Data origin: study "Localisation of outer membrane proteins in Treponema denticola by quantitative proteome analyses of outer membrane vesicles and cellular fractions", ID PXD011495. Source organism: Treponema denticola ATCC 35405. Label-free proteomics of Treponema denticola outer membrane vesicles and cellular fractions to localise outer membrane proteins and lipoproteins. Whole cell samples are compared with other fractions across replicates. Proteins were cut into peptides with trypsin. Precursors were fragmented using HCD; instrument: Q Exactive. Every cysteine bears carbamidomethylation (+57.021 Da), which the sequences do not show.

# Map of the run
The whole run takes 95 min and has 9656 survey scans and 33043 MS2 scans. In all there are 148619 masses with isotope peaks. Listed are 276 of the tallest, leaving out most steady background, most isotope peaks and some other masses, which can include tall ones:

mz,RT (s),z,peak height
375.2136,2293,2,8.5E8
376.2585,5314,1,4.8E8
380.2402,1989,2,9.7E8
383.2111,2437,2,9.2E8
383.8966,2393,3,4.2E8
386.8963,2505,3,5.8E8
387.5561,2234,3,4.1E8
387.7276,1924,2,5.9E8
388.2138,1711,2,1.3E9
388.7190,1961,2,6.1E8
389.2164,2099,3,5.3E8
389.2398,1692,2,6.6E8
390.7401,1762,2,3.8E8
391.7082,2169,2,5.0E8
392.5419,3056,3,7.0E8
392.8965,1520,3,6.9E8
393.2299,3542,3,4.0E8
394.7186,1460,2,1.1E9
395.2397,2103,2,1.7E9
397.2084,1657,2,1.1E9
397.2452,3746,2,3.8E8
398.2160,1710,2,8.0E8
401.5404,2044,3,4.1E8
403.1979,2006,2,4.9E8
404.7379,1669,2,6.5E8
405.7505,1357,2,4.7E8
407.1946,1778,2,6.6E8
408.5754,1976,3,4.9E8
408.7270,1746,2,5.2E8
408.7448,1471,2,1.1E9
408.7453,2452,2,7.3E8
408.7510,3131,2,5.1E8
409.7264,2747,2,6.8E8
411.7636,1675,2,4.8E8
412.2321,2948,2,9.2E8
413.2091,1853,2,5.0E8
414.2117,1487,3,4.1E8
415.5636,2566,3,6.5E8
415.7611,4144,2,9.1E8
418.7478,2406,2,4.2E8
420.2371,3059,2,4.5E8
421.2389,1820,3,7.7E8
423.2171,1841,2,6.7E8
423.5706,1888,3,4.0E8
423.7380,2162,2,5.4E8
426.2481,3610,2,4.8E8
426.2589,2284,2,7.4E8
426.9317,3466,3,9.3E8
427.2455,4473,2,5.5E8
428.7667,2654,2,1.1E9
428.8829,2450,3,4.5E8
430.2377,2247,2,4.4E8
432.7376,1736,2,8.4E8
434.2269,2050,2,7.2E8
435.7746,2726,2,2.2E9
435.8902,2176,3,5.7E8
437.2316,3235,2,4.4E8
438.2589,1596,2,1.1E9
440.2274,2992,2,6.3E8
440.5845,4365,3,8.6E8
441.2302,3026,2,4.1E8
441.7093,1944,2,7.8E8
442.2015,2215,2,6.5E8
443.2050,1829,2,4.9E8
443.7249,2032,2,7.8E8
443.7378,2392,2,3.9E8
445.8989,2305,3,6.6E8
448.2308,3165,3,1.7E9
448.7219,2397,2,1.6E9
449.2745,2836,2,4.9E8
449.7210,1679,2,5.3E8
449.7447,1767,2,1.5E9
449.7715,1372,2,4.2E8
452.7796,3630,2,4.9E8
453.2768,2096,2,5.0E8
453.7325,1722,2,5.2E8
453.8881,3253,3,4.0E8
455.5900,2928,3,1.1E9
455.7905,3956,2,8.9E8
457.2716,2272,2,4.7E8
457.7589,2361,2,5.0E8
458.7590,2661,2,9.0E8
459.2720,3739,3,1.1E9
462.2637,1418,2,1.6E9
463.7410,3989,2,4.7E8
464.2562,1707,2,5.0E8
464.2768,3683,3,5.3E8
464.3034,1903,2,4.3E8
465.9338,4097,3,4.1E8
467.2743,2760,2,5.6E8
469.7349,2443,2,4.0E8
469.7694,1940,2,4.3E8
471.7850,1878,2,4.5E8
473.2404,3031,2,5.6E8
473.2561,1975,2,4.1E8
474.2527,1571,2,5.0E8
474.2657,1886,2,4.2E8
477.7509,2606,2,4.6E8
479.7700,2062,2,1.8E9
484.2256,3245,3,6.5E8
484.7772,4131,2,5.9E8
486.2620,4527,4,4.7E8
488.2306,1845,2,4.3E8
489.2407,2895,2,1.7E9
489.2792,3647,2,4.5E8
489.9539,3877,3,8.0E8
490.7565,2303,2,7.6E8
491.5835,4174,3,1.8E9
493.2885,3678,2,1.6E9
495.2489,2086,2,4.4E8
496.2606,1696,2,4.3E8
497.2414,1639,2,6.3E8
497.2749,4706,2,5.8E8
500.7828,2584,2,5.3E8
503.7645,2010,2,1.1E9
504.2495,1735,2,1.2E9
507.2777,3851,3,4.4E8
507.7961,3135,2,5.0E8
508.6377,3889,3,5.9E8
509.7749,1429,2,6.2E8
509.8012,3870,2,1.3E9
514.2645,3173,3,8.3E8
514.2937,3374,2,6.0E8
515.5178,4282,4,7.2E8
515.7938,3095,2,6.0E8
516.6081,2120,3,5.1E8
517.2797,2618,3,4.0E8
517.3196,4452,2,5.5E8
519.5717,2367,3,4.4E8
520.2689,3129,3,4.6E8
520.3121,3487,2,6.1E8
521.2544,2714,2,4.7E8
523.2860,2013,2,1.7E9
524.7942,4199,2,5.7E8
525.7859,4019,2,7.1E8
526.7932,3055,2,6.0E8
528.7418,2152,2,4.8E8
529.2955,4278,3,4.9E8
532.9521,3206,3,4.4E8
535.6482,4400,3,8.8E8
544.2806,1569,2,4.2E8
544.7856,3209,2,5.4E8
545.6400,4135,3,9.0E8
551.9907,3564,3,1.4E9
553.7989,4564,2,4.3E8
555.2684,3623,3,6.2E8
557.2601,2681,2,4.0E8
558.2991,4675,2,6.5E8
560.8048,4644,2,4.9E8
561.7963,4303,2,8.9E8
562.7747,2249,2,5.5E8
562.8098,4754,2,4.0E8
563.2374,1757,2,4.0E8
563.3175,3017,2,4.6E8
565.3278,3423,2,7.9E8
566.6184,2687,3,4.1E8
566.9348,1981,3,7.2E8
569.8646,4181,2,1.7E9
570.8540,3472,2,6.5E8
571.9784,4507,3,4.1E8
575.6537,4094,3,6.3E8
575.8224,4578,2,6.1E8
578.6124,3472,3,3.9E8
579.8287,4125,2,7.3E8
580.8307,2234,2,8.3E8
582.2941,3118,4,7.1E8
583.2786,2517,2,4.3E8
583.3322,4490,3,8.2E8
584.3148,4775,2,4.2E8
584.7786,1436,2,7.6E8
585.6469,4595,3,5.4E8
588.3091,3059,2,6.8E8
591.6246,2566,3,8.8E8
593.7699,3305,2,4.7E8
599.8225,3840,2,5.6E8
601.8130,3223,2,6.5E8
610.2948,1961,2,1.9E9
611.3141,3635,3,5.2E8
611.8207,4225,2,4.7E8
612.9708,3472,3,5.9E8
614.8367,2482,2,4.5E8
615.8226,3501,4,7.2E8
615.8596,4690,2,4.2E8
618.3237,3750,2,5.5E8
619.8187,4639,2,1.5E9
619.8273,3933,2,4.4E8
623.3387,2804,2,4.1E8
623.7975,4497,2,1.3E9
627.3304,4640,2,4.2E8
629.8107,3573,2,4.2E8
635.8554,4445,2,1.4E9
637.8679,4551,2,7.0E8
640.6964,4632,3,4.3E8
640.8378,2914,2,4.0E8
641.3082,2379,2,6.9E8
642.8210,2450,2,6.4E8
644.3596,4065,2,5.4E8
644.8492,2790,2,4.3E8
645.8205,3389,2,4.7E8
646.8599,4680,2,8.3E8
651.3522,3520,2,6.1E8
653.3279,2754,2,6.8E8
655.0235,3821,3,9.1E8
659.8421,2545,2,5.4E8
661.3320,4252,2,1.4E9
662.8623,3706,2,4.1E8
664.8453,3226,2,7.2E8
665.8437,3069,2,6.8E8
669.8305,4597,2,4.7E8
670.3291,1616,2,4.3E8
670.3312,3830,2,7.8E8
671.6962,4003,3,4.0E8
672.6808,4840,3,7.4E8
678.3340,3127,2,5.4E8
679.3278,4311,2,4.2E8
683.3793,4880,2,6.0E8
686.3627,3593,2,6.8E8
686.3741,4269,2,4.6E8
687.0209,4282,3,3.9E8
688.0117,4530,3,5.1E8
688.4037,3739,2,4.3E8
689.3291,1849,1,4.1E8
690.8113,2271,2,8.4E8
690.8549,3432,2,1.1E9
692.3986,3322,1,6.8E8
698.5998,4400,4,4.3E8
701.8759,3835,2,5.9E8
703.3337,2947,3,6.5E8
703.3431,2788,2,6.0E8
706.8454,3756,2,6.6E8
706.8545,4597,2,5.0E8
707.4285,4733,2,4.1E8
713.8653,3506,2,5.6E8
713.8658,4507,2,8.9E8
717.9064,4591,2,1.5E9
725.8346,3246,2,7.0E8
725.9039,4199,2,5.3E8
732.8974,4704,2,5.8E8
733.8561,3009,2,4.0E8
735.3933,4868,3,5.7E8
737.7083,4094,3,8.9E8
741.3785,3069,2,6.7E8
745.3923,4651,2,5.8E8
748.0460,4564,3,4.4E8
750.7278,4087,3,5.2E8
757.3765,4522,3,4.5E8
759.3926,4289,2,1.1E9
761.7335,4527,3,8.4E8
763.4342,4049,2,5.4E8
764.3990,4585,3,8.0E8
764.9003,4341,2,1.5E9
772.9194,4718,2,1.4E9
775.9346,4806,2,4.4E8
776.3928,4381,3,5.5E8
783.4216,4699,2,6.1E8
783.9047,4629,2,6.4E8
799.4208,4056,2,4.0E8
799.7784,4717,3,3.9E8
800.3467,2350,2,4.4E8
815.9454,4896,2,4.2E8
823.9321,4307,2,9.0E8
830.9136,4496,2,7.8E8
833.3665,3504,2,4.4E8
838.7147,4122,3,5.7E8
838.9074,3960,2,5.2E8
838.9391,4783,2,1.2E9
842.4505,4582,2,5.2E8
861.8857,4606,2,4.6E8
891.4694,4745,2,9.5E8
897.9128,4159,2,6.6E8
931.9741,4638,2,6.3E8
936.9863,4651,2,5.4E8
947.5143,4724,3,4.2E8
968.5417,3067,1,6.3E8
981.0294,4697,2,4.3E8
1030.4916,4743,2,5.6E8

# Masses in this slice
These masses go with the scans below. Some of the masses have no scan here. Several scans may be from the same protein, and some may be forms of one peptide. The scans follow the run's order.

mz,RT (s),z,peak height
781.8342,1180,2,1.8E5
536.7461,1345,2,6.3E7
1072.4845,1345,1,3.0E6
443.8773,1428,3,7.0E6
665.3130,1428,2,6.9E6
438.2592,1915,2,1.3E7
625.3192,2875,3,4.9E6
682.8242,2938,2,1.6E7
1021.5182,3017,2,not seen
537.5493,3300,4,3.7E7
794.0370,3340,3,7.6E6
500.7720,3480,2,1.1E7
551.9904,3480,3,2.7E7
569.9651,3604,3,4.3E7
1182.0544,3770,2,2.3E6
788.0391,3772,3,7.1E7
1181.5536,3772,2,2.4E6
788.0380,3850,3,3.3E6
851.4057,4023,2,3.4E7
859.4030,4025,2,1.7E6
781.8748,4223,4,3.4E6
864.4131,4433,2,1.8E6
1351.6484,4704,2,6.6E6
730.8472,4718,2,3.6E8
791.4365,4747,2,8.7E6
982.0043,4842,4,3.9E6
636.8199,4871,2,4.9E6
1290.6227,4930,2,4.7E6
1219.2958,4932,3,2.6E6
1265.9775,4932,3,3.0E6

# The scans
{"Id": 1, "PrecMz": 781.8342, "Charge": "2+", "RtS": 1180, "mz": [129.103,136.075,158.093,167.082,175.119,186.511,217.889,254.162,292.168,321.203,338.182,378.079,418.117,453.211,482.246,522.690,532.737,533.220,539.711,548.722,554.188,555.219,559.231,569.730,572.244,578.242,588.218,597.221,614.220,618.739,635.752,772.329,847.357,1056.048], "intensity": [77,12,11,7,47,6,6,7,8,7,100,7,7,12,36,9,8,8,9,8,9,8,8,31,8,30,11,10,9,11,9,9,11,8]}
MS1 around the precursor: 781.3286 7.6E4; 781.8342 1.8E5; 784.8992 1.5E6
Proposed peptides: no reliable match

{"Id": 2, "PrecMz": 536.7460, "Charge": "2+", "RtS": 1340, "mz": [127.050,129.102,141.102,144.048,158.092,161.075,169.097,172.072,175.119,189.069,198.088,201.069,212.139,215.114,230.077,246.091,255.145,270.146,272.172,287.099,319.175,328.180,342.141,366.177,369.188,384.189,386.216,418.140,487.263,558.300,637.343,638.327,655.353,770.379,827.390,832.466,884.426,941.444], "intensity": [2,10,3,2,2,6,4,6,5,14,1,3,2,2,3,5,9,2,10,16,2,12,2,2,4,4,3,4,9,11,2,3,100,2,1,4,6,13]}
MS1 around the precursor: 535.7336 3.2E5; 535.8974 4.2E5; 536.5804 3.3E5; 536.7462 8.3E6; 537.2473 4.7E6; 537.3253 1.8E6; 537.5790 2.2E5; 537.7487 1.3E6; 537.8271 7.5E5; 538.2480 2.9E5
Proposed peptides:
* MGGGDPATNPR	99%
From: Probable transcriptional regulatory protein TDE_1487 (TDE_1487, P62042)
Labelled peaks: y6 655.35; internal GGGD 287.10; b2 189.07; y10 941.44; y6 2+ 328.18; y5 558.30; y2 272.17; y4 487.26; y2-NH3 255.15; a2 161.08; internal GGG 172.07; y9 884.43; y1 175.12; b3 246.09; internal PA 169.10; internal PATN 384.19; y3-NH3 369.19; b5 418.14; y6-NH3 638.33; y3 386.22; internal GGD 230.08; internal PA-CO 141.10; y6-H2O 637.34; y6-H2O 2+ 319.18; y1-NH3 158.09; internal PAT 270.15; y7 770.38

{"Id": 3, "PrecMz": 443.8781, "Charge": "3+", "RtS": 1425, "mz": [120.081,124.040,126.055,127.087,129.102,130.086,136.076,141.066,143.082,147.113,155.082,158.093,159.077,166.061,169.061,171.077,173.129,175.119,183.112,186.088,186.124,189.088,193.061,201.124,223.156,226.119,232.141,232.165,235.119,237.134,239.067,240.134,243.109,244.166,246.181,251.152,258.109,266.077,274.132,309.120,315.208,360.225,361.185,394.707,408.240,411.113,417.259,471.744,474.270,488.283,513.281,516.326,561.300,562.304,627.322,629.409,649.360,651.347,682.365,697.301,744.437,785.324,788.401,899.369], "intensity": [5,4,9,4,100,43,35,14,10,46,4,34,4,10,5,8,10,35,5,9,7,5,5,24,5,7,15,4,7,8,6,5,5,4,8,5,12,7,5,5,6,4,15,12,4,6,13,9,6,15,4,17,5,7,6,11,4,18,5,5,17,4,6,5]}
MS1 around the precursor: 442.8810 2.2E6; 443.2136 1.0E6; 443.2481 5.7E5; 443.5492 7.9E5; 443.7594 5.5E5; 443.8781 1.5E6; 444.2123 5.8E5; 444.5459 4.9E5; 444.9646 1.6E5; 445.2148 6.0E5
Proposed peptides:
* NASDGPHYGANVK	99%
From: Pathogen-specific surface antigen, putative (TDE_1511, Q73MJ7)
Labelled peaks: y1-H2O 129.10; y1 147.11; y1-NH3 130.09; imm(Y) 136.08; a2 158.09; y6 651.35; y5 488.28; y7 2+ 394.71; y9 2+ 471.74; b2 186.09; y2 246.18; y7 788.40; b9 899.37; internal GAN 243.11; b2-NH3 169.06; y3 360.23

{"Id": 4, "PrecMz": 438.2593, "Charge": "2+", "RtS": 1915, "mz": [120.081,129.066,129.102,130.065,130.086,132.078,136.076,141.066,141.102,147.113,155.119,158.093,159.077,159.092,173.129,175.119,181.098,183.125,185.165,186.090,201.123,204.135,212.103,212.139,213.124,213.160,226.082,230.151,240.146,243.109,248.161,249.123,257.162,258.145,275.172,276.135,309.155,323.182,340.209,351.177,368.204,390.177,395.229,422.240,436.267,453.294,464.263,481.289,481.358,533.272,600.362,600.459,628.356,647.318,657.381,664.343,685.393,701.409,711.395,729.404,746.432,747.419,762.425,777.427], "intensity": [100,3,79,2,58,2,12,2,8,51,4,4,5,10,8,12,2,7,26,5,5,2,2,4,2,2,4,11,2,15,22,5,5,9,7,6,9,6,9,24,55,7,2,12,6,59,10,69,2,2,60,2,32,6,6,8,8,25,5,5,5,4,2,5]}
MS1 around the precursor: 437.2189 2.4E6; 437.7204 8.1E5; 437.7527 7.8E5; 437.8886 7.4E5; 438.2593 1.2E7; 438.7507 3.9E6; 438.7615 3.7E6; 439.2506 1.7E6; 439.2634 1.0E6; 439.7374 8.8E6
Proposed peptides:
* (+26.02)-RGQLFTK	85%
From: Probable transcriptional regulatory protein TDE_1487 (TDE_1487, P62042)
Labelled peaks: imm(F) 120.08; y1-H2O 129.10; b4 481.29; a5 600.36; a4 453.29; y1-NH3 130.09; b3 368.20; y1 147.11; b5 628.36; a6 701.41; b3-NH3 351.18; y2 248.16; y2-H2O 230.15; b4-NH3 464.26; a3 340.21; b1 183.13; b6-H2O 711.40; b6 729.40; internal FT 249.12; y3 395.23; b2 240.15

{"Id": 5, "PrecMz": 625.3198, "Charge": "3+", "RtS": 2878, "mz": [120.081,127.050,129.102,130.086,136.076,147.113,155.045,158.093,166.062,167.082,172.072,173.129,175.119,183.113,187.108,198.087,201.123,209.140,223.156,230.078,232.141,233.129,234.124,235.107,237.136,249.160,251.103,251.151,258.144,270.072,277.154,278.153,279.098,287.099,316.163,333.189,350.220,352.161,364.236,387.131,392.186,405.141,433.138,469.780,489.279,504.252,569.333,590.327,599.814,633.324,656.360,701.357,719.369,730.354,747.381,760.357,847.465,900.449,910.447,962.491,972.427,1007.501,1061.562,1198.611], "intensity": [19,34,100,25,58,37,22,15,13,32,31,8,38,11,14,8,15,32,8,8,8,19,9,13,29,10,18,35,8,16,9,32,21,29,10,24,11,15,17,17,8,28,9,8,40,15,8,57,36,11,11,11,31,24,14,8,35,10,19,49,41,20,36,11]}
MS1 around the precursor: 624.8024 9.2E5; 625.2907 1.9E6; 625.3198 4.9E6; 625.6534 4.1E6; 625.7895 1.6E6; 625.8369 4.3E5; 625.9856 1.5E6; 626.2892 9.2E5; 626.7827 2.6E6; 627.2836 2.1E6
Proposed peptides:
* GNDYLLHVDKETGVTGR	99%
From: Pathogen-specific surface antigen, putative (TDE_1511, Q73MJ7)
Labelled peaks: imm(Y) 136.08; y6 590.33; y9 962.49; y5 489.28; y1 175.12; y10 1061.56; y11 2+ 599.81; y8 847.47; internal LH 251.15; internal HV-CO 209.14; b2 172.07; y7 719.37; b3 287.10; internal HV 237.14; y3 333.19; b2-NH3 155.05; internal DY 279.10; internal DY-CO 251.10; internal LLH 364.24; b3-NH3 270.07; y1-NH3 158.09; internal HVD 352.16; internal VT 201.12; internal LHV 350.22; y11 1198.61; y7-H2O 701.36; y12 2+ 656.36; internal VT-H2O 183.11; y3-NH3 316.16; internal YL-CO 249.16; y16-NH3 2+ 900.45; b4-NH3 433.14; internal YL 277.15; internal LH-CO 223.16; internal ND 230.08; y2 232.14; internal VT-CO 173.13; internal KE 258.14

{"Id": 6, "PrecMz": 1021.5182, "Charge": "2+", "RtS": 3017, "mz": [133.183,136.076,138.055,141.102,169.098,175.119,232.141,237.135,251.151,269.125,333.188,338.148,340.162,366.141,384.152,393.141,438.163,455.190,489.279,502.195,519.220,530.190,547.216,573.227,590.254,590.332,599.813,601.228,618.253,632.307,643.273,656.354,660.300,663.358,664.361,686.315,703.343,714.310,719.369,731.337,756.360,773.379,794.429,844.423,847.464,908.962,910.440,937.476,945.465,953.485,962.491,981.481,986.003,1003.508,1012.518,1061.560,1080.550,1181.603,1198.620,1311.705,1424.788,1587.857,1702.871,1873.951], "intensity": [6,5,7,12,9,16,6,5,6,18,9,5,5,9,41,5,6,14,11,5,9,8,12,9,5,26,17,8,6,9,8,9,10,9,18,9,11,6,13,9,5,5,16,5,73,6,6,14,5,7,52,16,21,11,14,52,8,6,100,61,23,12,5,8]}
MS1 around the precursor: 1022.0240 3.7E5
Relative to scan 5, this peptide measures about 168.08 Da heavier. Shared peaks include scan 5's y6, y7, y8, y9, y10, y11, y11 2+ and y12 2+. Shifted by that mass: scan 5's b2 to 340.16 (b4 here), b3 to 455.19 (b5 here).
Proposed peptides:
* APGNDYLLHVDKETGVTGR	99%
From: Pathogen-specific surface antigen, putative (TDE_1511, Q73MJ7)
Labelled peaks: y11 1198.62; y8 847.46; y12 1311.71; y10 1061.56; y9 962.49; internal PGND 384.15; y6 590.33; y13 1424.79; y18 2+ 986.00; internal PGN 269.13; y11 2+ 599.81; y14 2+ 794.43; b9 981.48; y1 175.12; y17 2+ 937.48; b5 455.19; parent-H2O 2+ 1012.52; y7 719.37; y14 1587.86; a2 141.10; internal PGNDY 547.22; a7 703.34; y5 489.28; internal PGNDYL 660.30; y3 333.19; b7 731.34; y12 2+ 656.35; b2 169.10; y17 1873.95; b10 1080.55; b6-NH3 601.23; a9 953.49; b6 618.25; b5-NH3 438.16; y16 2+ 908.96; internal LH 251.15; y2 232.14; b7-NH3 714.31; y11-NH3 1181.60; b4 340.16; internal NDY 393.14; a6 590.25; b8 844.42; internal HV 237.14; imm(Y) 136.08; y9-NH3 945.47; y15 1702.87

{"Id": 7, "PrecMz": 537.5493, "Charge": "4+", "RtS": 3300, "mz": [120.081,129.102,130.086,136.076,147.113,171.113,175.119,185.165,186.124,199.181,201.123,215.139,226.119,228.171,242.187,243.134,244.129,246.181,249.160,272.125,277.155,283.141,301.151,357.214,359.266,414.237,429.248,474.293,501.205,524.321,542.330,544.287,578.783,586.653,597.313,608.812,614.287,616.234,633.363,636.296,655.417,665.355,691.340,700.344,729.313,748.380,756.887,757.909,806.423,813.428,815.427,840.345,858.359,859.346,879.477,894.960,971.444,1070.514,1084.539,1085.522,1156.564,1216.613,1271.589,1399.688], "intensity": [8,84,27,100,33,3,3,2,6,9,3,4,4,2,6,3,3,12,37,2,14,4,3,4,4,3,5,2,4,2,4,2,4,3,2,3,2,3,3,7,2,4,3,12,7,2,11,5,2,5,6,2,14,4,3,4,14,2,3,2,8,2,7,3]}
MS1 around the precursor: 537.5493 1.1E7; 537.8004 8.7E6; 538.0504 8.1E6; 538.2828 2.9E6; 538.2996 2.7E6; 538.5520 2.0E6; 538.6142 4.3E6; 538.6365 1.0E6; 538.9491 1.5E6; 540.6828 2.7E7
Proposed peptides: not identified

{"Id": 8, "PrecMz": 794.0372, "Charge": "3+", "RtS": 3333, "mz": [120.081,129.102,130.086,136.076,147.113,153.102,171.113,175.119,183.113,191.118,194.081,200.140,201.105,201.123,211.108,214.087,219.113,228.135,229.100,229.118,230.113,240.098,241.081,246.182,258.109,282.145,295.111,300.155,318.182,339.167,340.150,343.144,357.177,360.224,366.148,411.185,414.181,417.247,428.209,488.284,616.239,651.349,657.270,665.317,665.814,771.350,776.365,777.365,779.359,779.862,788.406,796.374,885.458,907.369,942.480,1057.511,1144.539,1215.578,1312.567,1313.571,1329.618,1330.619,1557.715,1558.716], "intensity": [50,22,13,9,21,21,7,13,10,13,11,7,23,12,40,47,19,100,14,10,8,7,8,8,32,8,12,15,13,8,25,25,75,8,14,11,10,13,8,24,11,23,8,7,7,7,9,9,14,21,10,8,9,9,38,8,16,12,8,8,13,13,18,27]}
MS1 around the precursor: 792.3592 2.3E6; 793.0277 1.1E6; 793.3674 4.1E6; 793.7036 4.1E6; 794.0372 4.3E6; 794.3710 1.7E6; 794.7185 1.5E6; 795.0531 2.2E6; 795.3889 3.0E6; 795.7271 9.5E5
Proposed peptides:
* VQEVAFM(+15.99)PMNASDGPHYGANVK isolated at M+2	99%
From: Pathogen-specific surface antigen, putative (TDE_1511, Q73MJ7)
Labelled peaks: b2 228.14; b3 357.18; imm(F) 120.08; b2-NH3 211.11; y9 942.48; internal QE 258.11; y15 isotope 1558.72; internal PMN 343.14; b3-NH3 340.15; y5 488.28; internal PM-CO 201.11; y6 651.35; y1-H2O 129.10; y1 147.11; y15 2+ isotope 779.86; internal AF 219.11; y15 1557.72; y11 1144.54; internal EVA 300.16; internal PM 229.10; y15 2+ 779.36; internal AFM(+15.99) 366.15; y1-NH3 130.09; internal AF-CO 191.12; y13 1329.62; y13 isotope 1330.62; internal VAF 318.18; internal FM(+15.99) 295.11; internal EV-CO 201.12; y12 1215.58; internal PMNASD 616.24; internal EV 229.12; internal PMNA 414.18; y7 788.41; y8 885.46; imm(Y) 136.08; y2 246.18; y10 1057.51; y3 360.22; internal EVA-H2O 282.15; internal QE-CO 230.11; b3-H2O 339.17; internal VA 171.11; y13 2+ isotope 665.81; internal QE-H2O 240.10; a2 200.14; y13 2+ 665.32

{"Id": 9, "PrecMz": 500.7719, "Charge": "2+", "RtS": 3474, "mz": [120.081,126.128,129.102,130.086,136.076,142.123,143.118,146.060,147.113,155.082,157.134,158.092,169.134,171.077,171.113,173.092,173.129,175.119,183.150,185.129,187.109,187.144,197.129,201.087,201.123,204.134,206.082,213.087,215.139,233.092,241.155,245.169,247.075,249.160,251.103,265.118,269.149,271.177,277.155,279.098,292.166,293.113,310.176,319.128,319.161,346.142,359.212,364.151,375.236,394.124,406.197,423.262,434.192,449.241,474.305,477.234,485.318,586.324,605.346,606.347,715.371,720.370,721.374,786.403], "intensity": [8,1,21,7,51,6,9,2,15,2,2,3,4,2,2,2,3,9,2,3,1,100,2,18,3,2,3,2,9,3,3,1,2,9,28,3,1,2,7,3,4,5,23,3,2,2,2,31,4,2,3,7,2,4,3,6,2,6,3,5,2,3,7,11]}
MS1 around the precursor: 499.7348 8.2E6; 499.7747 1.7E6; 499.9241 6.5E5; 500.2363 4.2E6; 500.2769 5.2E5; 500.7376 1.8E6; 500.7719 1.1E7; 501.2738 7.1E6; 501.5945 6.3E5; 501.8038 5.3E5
Proposed peptides:
* TLAEYLYK	99%
From: DUF5723 domain-containing protein (TDE_1884, Q73LH9)
Labelled peaks: a2 187.14; imm(Y) 136.08; internal AEY 364.15; y2 310.18; y1-H2O 129.10; internal AE 201.09; y1 147.11; y6 786.40; b2 215.14; internal YL-CO 249.16; y1-NH3 130.09; internal YL 277.16; y3 423.26; y4 586.32; internal LAEY 477.23; internal EY 293.11; y2-H2O 292.17; internal LA 185.13; internal EYL 406.20; internal EY-CO 265.12; y5 715.37; internal AE-CO 173.09; b2-H2O 197.13; internal LA-CO 157.13; internal AEY-H2O 346.14
Probably co-isolated: DYDMVSLR (2+), giving y1 175.12; b2 279.10; y3 375.24; b3 394.12; y4 474.31; y5 605.35; y6 720.37

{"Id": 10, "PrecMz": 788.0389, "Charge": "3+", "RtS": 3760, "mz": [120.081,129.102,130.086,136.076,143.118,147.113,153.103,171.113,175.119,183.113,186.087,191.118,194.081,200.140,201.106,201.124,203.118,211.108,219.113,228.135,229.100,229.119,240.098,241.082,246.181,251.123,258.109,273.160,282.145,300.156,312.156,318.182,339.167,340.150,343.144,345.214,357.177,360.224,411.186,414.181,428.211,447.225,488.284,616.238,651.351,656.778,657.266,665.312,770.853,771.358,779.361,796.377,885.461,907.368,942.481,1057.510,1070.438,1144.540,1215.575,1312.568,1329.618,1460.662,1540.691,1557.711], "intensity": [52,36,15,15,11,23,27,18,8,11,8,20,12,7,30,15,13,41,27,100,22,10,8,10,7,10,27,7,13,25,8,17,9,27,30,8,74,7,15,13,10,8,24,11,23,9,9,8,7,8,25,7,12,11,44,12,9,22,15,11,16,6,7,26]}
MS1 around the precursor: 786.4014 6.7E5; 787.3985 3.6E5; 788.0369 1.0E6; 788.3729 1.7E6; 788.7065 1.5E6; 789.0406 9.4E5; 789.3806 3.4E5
Compared with scan 3, the neutral mass is about 1032.48 Da heavier. Recurring here: scan 3's y1, y2, y3, y5 and y6.
Proposed peptides:
* VQEVAFMPMNASDGPHYGANVK	99%
From: Pathogen-specific surface antigen, putative (TDE_1511, Q73MJ7)
Labelled peaks: b2 228.14; b3 357.18; imm(F) 120.08; y9 942.48; b2-NH3 211.11; y1-H2O 129.10; internal PMN 343.14; internal MP-CO 201.11; internal QE 258.11; internal AF 219.11; b3-NH3 340.15; y15 1557.71; internal EVA 300.16; y15 2+ 779.36; y5 488.28; y1 147.11; y6 651.35; internal MP 229.10; y11 1144.54; internal AF-CO 191.12; internal VA 171.11; internal VAF 318.18; y13 1329.62; imm(Y) 136.08; y12 1215.58; internal EV-CO 201.12; y1-NH3 130.09; internal PMNA 414.18; internal EVA-H2O 282.15; y10 1057.51; y8 885.46; internal VA-CO 143.12; internal PMNASD 616.24; internal QEVA 428.21; internal EV 229.12; b3-H2O 339.17; y13 2+ 665.31; internal QE-H2O 240.10; internal NA 186.09; internal EVAF 447.23; y15-NH3 2+ isotope 771.36; y15-NH3 2+ 770.85; y3 360.22; a2 200.14; y15-NH3 1540.69; y2 246.18; y14 1460.66

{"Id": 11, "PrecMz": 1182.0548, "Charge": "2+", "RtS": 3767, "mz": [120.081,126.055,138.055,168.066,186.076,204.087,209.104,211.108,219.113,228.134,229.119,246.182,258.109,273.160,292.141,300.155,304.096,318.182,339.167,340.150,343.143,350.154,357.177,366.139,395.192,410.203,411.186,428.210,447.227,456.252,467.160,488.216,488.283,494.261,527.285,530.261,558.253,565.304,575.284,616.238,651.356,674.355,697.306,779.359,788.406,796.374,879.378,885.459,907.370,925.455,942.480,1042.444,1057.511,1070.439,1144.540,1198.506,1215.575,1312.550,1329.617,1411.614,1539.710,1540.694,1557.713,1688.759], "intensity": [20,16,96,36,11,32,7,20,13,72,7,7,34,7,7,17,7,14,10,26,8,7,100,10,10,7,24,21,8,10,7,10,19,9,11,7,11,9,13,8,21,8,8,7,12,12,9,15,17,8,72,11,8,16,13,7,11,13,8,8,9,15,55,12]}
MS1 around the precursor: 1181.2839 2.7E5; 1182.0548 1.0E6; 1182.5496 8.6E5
Proposed peptides:
* VQEVAFMPMNASDGPHYGANVK isolated at M+1	99%
From: Pathogen-specific surface antigen, putative (TDE_1511, Q73MJ7)
Labelled peaks: b3 357.18; b2 228.13; y9 942.48; y15 1557.71; internal QE 258.11; b3-NH3 340.15; b2-NH3 211.11; imm(F) 120.08; y5 488.28; internal EVA 300.16; y8 885.46; y15-NH3 1540.69; internal VAF 318.18; y11 1144.54; internal AF 219.11; y16 1688.76; y7 788.41; b5 527.29; y12 1215.58; b3-H2O 339.17; y15-H2O 1539.71; internal EVAF 447.23; b6 674.36; y10 1057.51; y13 1329.62; y9-NH3 925.46; internal PMN 343.14; internal PMNASD 616.24; y15 2+ 779.36; internal AFM 350.15; y2 246.18; internal GPH 292.14; internal EV 229.12

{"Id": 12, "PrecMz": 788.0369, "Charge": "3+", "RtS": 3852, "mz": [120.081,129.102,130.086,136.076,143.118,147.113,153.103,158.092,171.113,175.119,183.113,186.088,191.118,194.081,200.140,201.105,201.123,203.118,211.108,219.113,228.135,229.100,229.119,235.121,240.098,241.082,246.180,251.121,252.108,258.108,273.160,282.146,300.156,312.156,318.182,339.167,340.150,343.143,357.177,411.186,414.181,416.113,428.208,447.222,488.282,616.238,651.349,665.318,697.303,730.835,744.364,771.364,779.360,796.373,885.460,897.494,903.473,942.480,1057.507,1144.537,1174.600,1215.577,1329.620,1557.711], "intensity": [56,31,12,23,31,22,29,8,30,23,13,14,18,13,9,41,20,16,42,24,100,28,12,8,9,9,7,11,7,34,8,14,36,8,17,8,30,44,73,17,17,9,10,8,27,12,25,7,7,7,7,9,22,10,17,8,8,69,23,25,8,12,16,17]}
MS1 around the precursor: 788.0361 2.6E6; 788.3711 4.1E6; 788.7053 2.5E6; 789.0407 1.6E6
Same precursor as scan 10, but 2 min later. Recurring here: that scan's y9, y10, y11, y12, y13, y13 2+, y15 and y15 2+.
Proposed peptides:
* VQEVAFMPMNASDGPHYGANVK	99%
From: Pathogen-specific surface antigen, putative (TDE_1511, Q73MJ7)
Labelled peaks: b2 228.14; b3 357.18; y9 942.48; imm(F) 120.08; internal PMN 343.14; b2-NH3 211.11; internal MP-CO 201.11; internal EVA 300.16; internal QE 258.11; y1-H2O 129.10; internal VA-CO 143.12; internal VA 171.11; b3-NH3 340.15; internal MP 229.10; y5 488.28; y11 1144.54; y6 651.35; internal AF 219.11; y10 1057.51; imm(Y) 136.08; y1 147.11; y15 2+ 779.36; internal EV-CO 201.12; internal AF-CO 191.12; internal VAF 318.18; internal PMNA 414.18; y15 1557.71; y8 885.46; y13 1329.62; internal NA 186.09; internal EVA-H2O 282.15; y1-NH3 130.09; internal PMNASD 616.24; y12 1215.58; internal EV 229.12; internal QE-H2O 240.10; a2 200.14; internal NA-CO 158.09; internal EVAF 447.22; b3-H2O 339.17; internal PH 235.12; y13 2+ 665.32; y14 2+ 730.84; y2 246.18

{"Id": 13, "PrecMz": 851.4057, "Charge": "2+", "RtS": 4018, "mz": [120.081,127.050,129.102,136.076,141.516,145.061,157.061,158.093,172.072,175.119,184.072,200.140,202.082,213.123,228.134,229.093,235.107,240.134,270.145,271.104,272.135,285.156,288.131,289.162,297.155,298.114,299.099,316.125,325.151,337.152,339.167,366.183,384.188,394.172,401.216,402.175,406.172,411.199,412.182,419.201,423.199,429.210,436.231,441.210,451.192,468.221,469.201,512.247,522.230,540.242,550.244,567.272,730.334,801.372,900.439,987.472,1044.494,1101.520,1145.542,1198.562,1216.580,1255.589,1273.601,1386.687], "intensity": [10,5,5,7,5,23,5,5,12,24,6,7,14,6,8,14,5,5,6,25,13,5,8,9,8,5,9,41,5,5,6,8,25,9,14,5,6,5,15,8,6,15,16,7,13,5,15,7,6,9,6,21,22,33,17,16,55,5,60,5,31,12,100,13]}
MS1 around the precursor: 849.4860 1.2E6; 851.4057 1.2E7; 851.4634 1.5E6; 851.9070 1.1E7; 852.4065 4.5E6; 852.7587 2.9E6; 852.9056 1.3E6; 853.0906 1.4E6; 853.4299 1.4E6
Proposed peptides:
* SGGNLGATGSVAYMFNR	99%
From: Probable transcriptional regulatory protein TDE_1487 (TDE_1487, P62042)
Labelled peaks: y12 1273.60; y10 1145.54; y9 1044.49; b4 316.13; y6 801.37; y11 1216.58; y1 175.12; b2 145.06; y5 730.33; y4 567.27; y7 900.44; y8 987.47; y3 436.23; b5-NH3 412.18; b5 429.21; b6-NH3 469.20; internal GGN 229.09; b3 202.08; a5 401.22; y13 1386.69; y2-NH3 272.14; y12-H2O 1255.59; internal GN 172.07; imm(F) 120.08; b4-NH3 299.10; y2 289.16; b7-NH3 540.24; y3-NH3 419.20; a4 288.13; internal NL 228.13; imm(Y) 136.08; internal NL-CO 200.14; b3-H2O 184.07; y4-NH3 550.24; b4-H2O 298.11; y11-H2O 1198.56; y1-NH3 158.09; internal GNL 285.16; b6-H2O 468.22; b2-H2O 127.05; b5-H2O 411.20; internal AY 235.11

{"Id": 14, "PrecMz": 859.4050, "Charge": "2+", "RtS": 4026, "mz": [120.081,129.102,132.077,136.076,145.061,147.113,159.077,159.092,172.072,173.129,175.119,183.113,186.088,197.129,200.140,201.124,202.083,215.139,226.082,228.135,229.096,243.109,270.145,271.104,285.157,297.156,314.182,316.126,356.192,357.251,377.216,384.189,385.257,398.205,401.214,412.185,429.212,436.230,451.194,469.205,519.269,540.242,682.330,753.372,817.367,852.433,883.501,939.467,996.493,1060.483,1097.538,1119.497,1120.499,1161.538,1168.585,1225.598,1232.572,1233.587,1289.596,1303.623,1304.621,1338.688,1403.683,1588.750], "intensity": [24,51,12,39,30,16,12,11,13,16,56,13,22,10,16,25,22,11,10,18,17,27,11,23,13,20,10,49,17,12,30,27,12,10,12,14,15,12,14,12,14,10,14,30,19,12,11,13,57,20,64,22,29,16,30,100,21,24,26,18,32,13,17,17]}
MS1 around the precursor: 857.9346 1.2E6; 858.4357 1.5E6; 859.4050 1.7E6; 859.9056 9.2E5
Against scan 13, this peptide measures about 16.00 Da heavier. Shared peaks include that scan's b2, b3, b4, b5, y1 and y3. Shifted by that mass: that scan's y6 to 817.37, y9 to 1060.48, y10 to 1161.54, y11 to 1232.57, y12 to 1289.60.
Proposed peptides:
* SGGNLGATGSVAYM(+15.99)FNR	99%
From: Probable transcriptional regulatory protein TDE_1487 (TDE_1487, P62042)
Labelled peaks: y12-CH4SO 1225.60; y10-CH4SO 1097.54; y9-CH4SO 996.49; y1 175.12; b4 316.13; imm(Y) 136.08; b2 145.06; y6-CH4SO 753.37; y12 1289.60; imm(F) 120.08; b3 202.08; y11 1232.57; y9 1060.48; y6 817.37; internal NLGA 356.19; internal GGN 229.10; y10 1161.54; b5 429.21; y5-CH4SO 682.33; b5-NH3 412.19; y4-CH4SO 519.27; y8-CH4SO 939.47; internal GNL 285.16; y13-CH4SO 1338.69; b6-NH3 469.21; y3 436.23; y7-CH4SO 852.43; a5 401.21; b7-NH3 540.24

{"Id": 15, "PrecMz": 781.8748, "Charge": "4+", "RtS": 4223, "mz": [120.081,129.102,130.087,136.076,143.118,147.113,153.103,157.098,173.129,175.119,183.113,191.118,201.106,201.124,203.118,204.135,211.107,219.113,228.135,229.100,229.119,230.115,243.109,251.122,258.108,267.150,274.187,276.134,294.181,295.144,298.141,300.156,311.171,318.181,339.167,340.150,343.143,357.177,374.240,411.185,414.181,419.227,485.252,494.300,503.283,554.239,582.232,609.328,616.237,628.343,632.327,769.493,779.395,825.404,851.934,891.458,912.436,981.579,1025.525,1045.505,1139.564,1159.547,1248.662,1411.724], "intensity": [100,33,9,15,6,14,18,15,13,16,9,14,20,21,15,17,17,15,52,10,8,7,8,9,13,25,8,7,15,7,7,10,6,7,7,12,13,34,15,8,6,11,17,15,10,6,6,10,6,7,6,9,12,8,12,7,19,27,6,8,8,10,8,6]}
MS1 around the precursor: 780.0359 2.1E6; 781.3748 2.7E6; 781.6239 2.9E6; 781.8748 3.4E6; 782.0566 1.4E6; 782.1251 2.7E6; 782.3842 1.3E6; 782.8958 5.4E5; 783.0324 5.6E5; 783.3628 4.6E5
Proposed peptides:
* VQEVAFMPMNASDGPHYGANVKFEEGLGK isolated at M+2	90%
From: Pathogen-specific surface antigen, putative (TDE_1511, Q73MJ7)
Labelled peaks: imm(F) 120.08; b2 228.14; b3 357.18; y1-H2O 129.10; internal EV-CO 201.12; internal MP-CO 201.11; y2 204.14; b2-NH3 211.11; imm(Y) 136.08; internal AF 219.11; y4 374.24; y1 147.11; internal AF-CO 191.12; internal PMN 343.14; internal QE 258.11; y16 2+ 851.93; b3-NH3 340.15; y7 779.40; internal EVA 300.16; internal MP 229.10; y5 503.28; y22 2+ 1159.55; y1-NH3 130.09; internal EV 229.12; y20 2+ 1045.51; y12 1248.66; internal GAN 243.11; internal VAF 318.18; b3-H2O 339.17; internal QE-CO 230.12; y13 1411.72; y6 632.33; internal PMNASD 616.24; internal PMNA 414.18

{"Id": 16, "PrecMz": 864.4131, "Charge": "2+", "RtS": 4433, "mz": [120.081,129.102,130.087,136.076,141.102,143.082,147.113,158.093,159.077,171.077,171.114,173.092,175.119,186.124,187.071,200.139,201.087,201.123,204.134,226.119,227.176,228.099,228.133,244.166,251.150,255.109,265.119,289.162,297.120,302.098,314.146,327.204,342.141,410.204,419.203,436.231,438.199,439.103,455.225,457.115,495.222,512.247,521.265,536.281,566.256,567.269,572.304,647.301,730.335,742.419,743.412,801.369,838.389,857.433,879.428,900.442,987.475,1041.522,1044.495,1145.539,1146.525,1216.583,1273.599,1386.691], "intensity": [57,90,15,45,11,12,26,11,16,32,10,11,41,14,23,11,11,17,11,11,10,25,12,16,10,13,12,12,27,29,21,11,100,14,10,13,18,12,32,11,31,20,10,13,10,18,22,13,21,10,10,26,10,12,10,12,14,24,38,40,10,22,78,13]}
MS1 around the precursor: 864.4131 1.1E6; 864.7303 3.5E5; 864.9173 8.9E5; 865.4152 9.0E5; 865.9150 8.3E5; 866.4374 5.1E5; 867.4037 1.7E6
Relative to scan 13, the neutral mass is about 26.01 Da heavier. Recurring here: that scan's y6, y7, y8, y9, y10, y11, y12 and y13. Moved by the same mass: that scan's b2 to 171.08, b3 to 228.10, b4 to 342.14, b5 to 455.23.
Proposed peptides:
* (+26.02)-SGGNLGATGSVAYMFNR	80%
From: Probable transcriptional regulatory protein TDE_1487 (TDE_1487, P62042), if the peptide is right
Labelled peaks: b4 342.14; y12 1273.60; imm(F) 120.08; imm(Y) 136.08; y1 175.12; y10 1145.54; y9 1044.50; b2 171.08; b5 455.23; b6-NH3 495.22; y6 801.37; b3 228.10; y11 1216.58; a4 314.15; y5 730.34; b6 512.25; y4 567.27; b5-NH3 438.20; internal TG 159.08; y8 987.48; y3 436.23; y13 1386.69; a2 143.08; y7 900.44; y2 289.16; internal NL 228.13; internal AT 173.09; y1-NH3 158.09; internal NL-CO 200.14; b7-NH3 566.26; y3-NH3 419.20; internal LG 171.11

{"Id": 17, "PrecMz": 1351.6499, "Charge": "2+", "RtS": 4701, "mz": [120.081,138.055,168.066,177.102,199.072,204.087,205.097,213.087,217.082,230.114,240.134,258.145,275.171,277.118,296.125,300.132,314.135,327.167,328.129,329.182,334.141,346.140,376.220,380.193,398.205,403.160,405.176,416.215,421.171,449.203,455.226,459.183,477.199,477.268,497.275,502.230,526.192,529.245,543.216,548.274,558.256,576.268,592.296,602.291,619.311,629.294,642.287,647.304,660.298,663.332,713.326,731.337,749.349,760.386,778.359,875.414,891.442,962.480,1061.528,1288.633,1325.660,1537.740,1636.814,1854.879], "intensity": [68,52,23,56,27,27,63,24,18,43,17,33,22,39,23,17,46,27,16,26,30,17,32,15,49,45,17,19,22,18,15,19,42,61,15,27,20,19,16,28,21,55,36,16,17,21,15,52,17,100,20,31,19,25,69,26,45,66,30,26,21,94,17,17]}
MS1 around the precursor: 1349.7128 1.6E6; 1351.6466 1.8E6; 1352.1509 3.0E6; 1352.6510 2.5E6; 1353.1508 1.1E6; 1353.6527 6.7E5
Proposed peptides:
* GFESVSAAVSMVPDTYVALDADTTQK	99%
From: Probable transcriptional regulatory protein TDE_1487 (TDE_1487, P62042)
Labelled peaks: y6 663.33; y14 1537.74; y7 778.36; imm(F) 120.08; y9 962.48; b2 205.10; y4 477.27; a2 177.10; internal PDTYV 576.27; internal PDTYVA 647.30; internal PDT 314.14; y8 891.44; b4-H2O 403.16; internal TQ 230.11; internal PDTY 477.20; internal FE 277.12; y5 592.30; y2-NH3 258.15; y3 376.22; b8-H2O 731.34; b3 334.14; internal ES-H2O 199.07; b5-H2O 502.23; internal VSAA 329.18; internal PD 213.09; internal PDT-H2O 296.13; b4 421.17; y2 275.17; y12 1325.66; b8 749.35; internal ES 217.08; y15 1636.81; y17 1854.88; b7-H2O 660.30

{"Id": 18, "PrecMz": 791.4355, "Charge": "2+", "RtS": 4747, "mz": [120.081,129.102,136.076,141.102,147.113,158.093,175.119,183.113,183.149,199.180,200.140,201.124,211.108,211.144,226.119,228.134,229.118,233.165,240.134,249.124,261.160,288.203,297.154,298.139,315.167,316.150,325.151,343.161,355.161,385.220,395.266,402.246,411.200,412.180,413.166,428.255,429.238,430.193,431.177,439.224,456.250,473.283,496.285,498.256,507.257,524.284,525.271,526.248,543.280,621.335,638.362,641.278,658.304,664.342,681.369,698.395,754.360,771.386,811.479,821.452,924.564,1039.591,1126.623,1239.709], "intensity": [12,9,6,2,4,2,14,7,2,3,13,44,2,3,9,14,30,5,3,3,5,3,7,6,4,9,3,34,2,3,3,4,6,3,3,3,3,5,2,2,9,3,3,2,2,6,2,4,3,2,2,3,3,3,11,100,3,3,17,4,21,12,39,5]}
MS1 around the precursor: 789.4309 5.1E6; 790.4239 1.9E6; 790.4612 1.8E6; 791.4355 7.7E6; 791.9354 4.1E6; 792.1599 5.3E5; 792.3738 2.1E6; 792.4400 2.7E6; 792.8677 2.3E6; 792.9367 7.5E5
Proposed peptides:
* DLNISDLIPQANIR	99%
From: Uncharacterized protein (TDE_0314, Q73QX9)
Labelled peaks: y6 698.40; a2 201.12; y10 1126.62; b3 343.16; b2 229.12; y8 924.56; y7 811.48; y1 175.12; internal LN 228.13; internal LN-CO 200.14; y9 1039.59; y6-NH3 681.37; b4 456.25; internal PQ 226.12; internal ISD 316.15; internal PQA 297.15; internal PQANI 524.28; internal ISD-H2O 298.14; internal PQAN 411.20; y11 1239.71; internal NISD 430.19; b5-NH3 526.25; a3 315.17; y3 402.25; b3-H2O 325.15; b6-NH3 641.28; y3-NH3 385.22; y4 473.28; internal IP 211.14; b6 658.30; y2 288.20; b7-NH3 754.36; internal ISDL 429.24; b5 543.28; b7 771.39; internal IP-CO 183.15; y1-NH3 158.09; b2-H2O 211.11; b4-NH3 439.22; b5-H2O 525.27

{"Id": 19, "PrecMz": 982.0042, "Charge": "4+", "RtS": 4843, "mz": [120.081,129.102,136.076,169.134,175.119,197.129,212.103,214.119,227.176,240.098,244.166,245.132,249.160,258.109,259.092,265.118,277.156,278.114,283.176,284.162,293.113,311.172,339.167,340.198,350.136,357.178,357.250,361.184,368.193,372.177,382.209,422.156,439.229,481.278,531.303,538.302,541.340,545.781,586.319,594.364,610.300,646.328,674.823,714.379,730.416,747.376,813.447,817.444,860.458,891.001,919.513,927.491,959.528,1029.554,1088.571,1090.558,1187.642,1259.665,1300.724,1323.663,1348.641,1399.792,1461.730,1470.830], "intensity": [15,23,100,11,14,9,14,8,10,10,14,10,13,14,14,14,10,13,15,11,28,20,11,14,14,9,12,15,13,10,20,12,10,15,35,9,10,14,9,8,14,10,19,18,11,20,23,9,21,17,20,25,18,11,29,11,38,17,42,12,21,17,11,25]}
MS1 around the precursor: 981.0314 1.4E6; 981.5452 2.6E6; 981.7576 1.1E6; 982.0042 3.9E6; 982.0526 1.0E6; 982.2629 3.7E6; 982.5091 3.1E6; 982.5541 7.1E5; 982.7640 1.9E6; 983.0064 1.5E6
Proposed peptides:
* KGTGELGAVNYEELLYEGYGPGGVAVLVEVLTDNKNR isolated at M+1	99%
From: Probable transcriptional regulatory protein TDE_1487 (TDE_1487, P62042)
Labelled peaks: imm(Y) 136.08; y11 1300.72; y10 1187.64; y4 531.30; y9 1088.57; internal YE 293.11; y13 1470.83; b10 927.49; b9 813.45; b13 1348.64; y7 860.46; internal PGGVA 382.21; y6 747.38; internal PGGV 311.17; y18 2+ 919.51; b13 2+ 674.82; b8 714.38; y8 959.53; y12 1399.79; y17 2+ 891.00; internal PGGVAV 481.28; b12 2+ 610.30; internal EE 259.09; internal GPG 212.10; internal YEG 350.14; b11 2+ 545.78; y1 175.12; internal YE-CO 265.12; internal LY-CO 249.16; internal NY 278.11; internal YEE 422.16; b14 1461.73; y20 2+ 1029.55; b11 1090.56; internal LL 227.18; internal EEL 372.18; y5 646.33; internal LY 277.16; internal GELG 357.18; b6 586.32; internal VN 214.12

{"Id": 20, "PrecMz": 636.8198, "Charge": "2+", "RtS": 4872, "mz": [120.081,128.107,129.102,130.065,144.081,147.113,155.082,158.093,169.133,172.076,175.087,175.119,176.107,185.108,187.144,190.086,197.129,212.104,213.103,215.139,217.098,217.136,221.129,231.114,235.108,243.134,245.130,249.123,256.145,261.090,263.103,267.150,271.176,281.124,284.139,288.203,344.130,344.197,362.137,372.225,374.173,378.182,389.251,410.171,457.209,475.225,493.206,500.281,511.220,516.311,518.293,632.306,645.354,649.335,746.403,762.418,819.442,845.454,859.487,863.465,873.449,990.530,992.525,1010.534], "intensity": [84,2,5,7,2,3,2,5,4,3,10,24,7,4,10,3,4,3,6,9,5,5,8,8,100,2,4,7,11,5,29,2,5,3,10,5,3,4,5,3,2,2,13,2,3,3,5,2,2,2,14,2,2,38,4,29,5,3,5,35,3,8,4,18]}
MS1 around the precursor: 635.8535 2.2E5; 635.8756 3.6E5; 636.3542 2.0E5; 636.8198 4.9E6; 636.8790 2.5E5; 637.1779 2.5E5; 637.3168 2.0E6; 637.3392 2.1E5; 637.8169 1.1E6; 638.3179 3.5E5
Proposed peptides:
* DFFTLMETIR	99%
From: Uncharacterized protein (TDE_0314, Q73QX9)
Labelled peaks: a2 235.11; imm(F) 120.08; y5 649.34; y7 863.47; b2 263.10; y6 762.42; y1 175.12; y8 1010.53; y4 518.29; y3 389.25; internal TL-CO 187.14; internal TL 215.14; internal FT-CO 221.13; internal FT-H2O 231.11; internal FT 249.12; y2-NH3 271.18; internal LM-CO 217.14; y2 288.20; y1-NH3 158.09; internal MET 362.14; b4-H2O 493.21; internal ME 261.09; y8-H2O 992.53; internal LM 245.13; internal TL-H2O 197.13; y3-NH3 372.23; y7-H2O 845.45; internal MET-H2O 344.13; internal TLME 475.23; b3 410.17; y5-NH3 632.31; b4 511.22; internal LME 374.17; y4-H2O 500.28

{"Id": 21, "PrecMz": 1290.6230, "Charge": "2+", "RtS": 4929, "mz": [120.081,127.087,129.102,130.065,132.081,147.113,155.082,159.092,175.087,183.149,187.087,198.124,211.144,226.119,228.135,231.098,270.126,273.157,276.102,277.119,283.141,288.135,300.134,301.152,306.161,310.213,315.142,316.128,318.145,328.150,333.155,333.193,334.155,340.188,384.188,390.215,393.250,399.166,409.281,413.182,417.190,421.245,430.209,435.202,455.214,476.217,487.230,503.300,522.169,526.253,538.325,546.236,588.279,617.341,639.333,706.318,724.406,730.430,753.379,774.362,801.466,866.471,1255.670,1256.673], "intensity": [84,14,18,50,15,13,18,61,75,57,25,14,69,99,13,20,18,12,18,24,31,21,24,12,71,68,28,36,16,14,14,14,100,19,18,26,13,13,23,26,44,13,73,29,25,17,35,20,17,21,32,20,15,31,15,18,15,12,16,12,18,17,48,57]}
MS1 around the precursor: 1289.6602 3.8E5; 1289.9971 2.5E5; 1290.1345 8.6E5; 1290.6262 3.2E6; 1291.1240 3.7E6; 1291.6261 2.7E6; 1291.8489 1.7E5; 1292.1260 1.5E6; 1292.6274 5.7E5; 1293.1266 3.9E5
Proposed peptides:
* FWTEPIVVEWKDFEWTGPQW	90%
From: Pathogen-specific surface antigen, putative (TDE_1511, Q73MJ7)
Labelled peaks: b2 334.16; imm(F) 120.08; y3 430.21; a2 306.16; internal PIV 310.21; imm(W) 159.09; b3-H2O 417.19; y2-NH3 316.13; y4 487.23; internal PIVVE 538.33; internal GPQ 283.14; b3 435.20; y3-NH3 413.18; y1-H2O 187.09; internal PIVV 409.28; b4-H2O 546.24; internal EPI 340.19; internal TGPQ 384.19; y5 588.28; internal PIVVEW 724.41; internal TEP 328.15; y2 333.16; y6 774.36

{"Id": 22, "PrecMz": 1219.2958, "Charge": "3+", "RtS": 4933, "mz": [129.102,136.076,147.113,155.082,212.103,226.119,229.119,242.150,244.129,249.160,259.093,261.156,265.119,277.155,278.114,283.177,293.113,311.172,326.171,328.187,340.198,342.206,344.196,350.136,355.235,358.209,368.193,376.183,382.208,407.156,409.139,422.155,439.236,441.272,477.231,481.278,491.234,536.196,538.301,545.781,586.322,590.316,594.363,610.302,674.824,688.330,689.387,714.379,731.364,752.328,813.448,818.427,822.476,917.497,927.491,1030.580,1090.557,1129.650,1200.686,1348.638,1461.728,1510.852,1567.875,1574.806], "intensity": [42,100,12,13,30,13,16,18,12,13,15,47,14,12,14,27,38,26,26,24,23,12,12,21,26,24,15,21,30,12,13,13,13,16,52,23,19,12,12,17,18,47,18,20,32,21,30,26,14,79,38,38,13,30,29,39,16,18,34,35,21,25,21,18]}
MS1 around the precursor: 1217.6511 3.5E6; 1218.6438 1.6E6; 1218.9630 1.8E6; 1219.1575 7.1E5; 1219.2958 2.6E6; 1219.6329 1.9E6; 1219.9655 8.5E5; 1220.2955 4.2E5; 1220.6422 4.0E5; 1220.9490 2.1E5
Proposed peptides:
* KGTGELGAVNYEELLYEGYGPGGVAVLVEVLTDNK isolated at M+2	99%
From: Probable transcriptional regulatory protein TDE_1487 (TDE_1487, P62042)
Labelled peaks: imm(Y) 136.08; y4 477.23; y2 261.16; y5 590.32; y1-H2O 129.10; y9 1030.58; b9 813.45; internal YE 293.11; y7 818.43; b13 1348.64; y11 1200.69; b13 2+ 674.82; internal PGGVA 382.21; y6 689.39; internal GPG 212.10; y8 917.50; b10 927.49; internal PGGV 311.17; b8 714.38; y15 1510.85; internal VEV 328.19; internal PGGVAV 481.28; y16 1567.88; b14 1461.73; y3 376.18; internal YEG 350.14; b12 2+ 610.30; y10 1129.65; internal LGA 242.15; b15 1574.81; b6 586.32; b11 2+ 545.78; b11 1090.56; internal VE 229.12; internal VLVE 441.27; internal EE 259.09; internal NY 278.11; internal YE-CO 265.12; b14 2+ 731.36; internal GP 155.08; internal YEE 422.16; internal LY-CO 249.16; y1 147.11; internal NYE 407.16; internal NYEE 536.20; b4 344.20; y2-NH3 244.13; internal LVE 342.21; internal LY 277.16

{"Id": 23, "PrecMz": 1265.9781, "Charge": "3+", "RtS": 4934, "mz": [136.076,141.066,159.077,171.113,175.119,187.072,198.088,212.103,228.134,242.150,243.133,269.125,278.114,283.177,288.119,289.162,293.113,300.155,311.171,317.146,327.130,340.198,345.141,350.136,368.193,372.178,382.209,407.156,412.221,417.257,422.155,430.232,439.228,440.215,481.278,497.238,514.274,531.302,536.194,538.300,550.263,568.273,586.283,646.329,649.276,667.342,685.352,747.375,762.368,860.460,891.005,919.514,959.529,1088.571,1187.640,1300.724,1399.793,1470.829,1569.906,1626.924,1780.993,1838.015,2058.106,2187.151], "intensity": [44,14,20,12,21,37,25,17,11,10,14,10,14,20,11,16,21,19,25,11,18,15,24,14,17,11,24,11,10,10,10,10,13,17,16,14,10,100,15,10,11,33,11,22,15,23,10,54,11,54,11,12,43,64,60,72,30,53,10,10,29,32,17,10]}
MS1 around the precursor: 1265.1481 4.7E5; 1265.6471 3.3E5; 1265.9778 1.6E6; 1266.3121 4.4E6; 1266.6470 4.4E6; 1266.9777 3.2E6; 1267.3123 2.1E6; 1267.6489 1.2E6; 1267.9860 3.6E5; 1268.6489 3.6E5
Proposed peptides:
* GTGELGAVNYEELLYEGYGPGGVAVLVEVLTDNKNR	99%
From: Probable transcriptional regulatory protein TDE_1487 (TDE_1487, P62042)
Labelled peaks: y4 531.30; y11 1300.72; y9 1088.57; y10 1187.64; y7 860.46; y6 747.38; y13 1470.83; imm(Y) 136.08; y8 959.53; internal GE 187.07; b7-H2O 568.27; y18 1838.02; y12 1399.79; y17 1780.99; b3-H2O 198.09; internal PGGV 311.17; b4 345.14; internal PGGVA 382.21; b8-H2O 667.34; y5 646.33; internal YE 293.11; y1 175.12; b2 159.08; internal GEL 300.16; b4-H2O 327.13; b5-H2O 440.22; internal GPG 212.10; y20 2058.11; internal PGGVAV 481.28; y2 289.16; internal EL 243.13; internal NY 278.11; b6-H2O 497.24; internal YEG 350.14; b2-H2O 141.07; internal LG 171.11; y18 2+ 919.51; internal NYE 407.16; a4 317.15; y17 2+ 891.01; b7 586.28; internal TGE 288.12; internal GAV 228.13; internal EEL 372.18; y4-NH3 514.27; y3 417.26; internal GPGG 269.13; b8 685.35; y15 1626.92; internal YEE 422.16; y21 2187.15; internal LGA 242.15; y14 1569.91

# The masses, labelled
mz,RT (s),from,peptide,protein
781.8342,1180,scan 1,unassigned,-
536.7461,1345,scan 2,MGGGDPATNPR,TDE_1487
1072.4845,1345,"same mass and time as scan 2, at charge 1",MGGGDPATNPR,TDE_1487
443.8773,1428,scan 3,NASDGPHYGANVK,"Pathogen-specific surface antigen, putative (Q73MJ7)"
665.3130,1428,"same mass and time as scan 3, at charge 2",NASDGPHYGANVK,"Pathogen-specific surface antigen, putative (Q73MJ7)"
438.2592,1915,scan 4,(+26.02)-RGQLFTK,TDE_1487
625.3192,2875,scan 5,GNDYLLHVDKETGVTGR,"Pathogen-specific surface antigen, putative (Q73MJ7)"
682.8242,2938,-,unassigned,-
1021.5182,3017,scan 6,APGNDYLLHVDKETGVTGR,"Pathogen-specific surface antigen, putative (Q73MJ7)"
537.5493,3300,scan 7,unassigned,-
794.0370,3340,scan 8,VQEVAFM(+15.99)PMNASDGPHYGANVK isolated at M+2,"Pathogen-specific surface antigen, putative (Q73MJ7)"
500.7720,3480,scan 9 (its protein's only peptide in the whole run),TLAEYLYK,DUF5723 domain-containing protein (Q73LH9) (rests on one peptide)
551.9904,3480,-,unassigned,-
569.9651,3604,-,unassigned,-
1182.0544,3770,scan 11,VQEVAFMPMNASDGPHYGANVK isolated at M+1,"Pathogen-specific surface antigen, putative (Q73MJ7)"
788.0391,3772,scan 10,VQEVAFMPMNASDGPHYGANVK,"Pathogen-specific surface antigen, putative (Q73MJ7)"
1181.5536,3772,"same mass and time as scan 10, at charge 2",VQEVAFMPMNASDGPHYGANVK,"Pathogen-specific surface antigen, putative (Q73MJ7)"
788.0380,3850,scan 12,VQEVAFMPMNASDGPHYGANVK,"Pathogen-specific surface antigen, putative (Q73MJ7)"
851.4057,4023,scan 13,SGGNLGATGSVAYMFNR,TDE_1487
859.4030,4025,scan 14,SGGNLGATGSVAYM(+15.99)FNR,TDE_1487
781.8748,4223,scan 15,VQEVAFMPMNASDGPHYGANVKFEEGLGK isolated at M+2,"Pathogen-specific surface antigen, putative (Q73MJ7)"
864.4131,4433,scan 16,(+26.02)-SGGNLGATGSVAYMFNR (uncertain),"TDE_1487, if the peptide is right"
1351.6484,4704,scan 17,GFESVSAAVSMVPDTYVALDADTTQK,TDE_1487
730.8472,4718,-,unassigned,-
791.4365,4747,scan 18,DLNISDLIPQANIR,Uncharacterized protein (Q73QX9)
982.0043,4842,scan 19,KGTGELGAVNYEELLYEGYGPGGVAVLVEVLTDNKNR isolated at M+1,TDE_1487
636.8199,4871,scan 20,DFFTLMETIR,Uncharacterized protein (Q73QX9)
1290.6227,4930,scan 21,FWTEPIVVEWKDFEWTGPQW,"Pathogen-specific surface antigen, putative (Q73MJ7)"
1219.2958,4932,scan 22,KGTGELGAVNYEELLYEGYGPGGVAVLVEVLTDNK isolated at M+2,TDE_1487
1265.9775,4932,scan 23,GTGELGAVNYEELLYEGYGPGGVAVLVEVLTDNKNR,TDE_1487

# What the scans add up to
- Scans 2, 4, 13, 14, 17, 19, 22 and 23: 7 peptides of Probable transcriptional regulatory protein TDE_1487 (TDE_1487, P62042). These scans cover residues 21-27, 38-48, 72-108, 120-136 and 191-216 of its 247 residues. Scan 16 may belong here too.
- Scans 3, 5, 6, 8, 10, 11, 12, 15 and 21: 6 peptides of Pathogen-specific surface antigen, putative (TDE_1511, Q73MJ7). These scans cover residues 133-161 and 170-208 of its 208 residues.
- Scans 18 and 20: 2 peptides of Uncharacterized protein (TDE_0314, Q73QX9). These scans cover residues 71-80 and 161-174 of its 250 residues.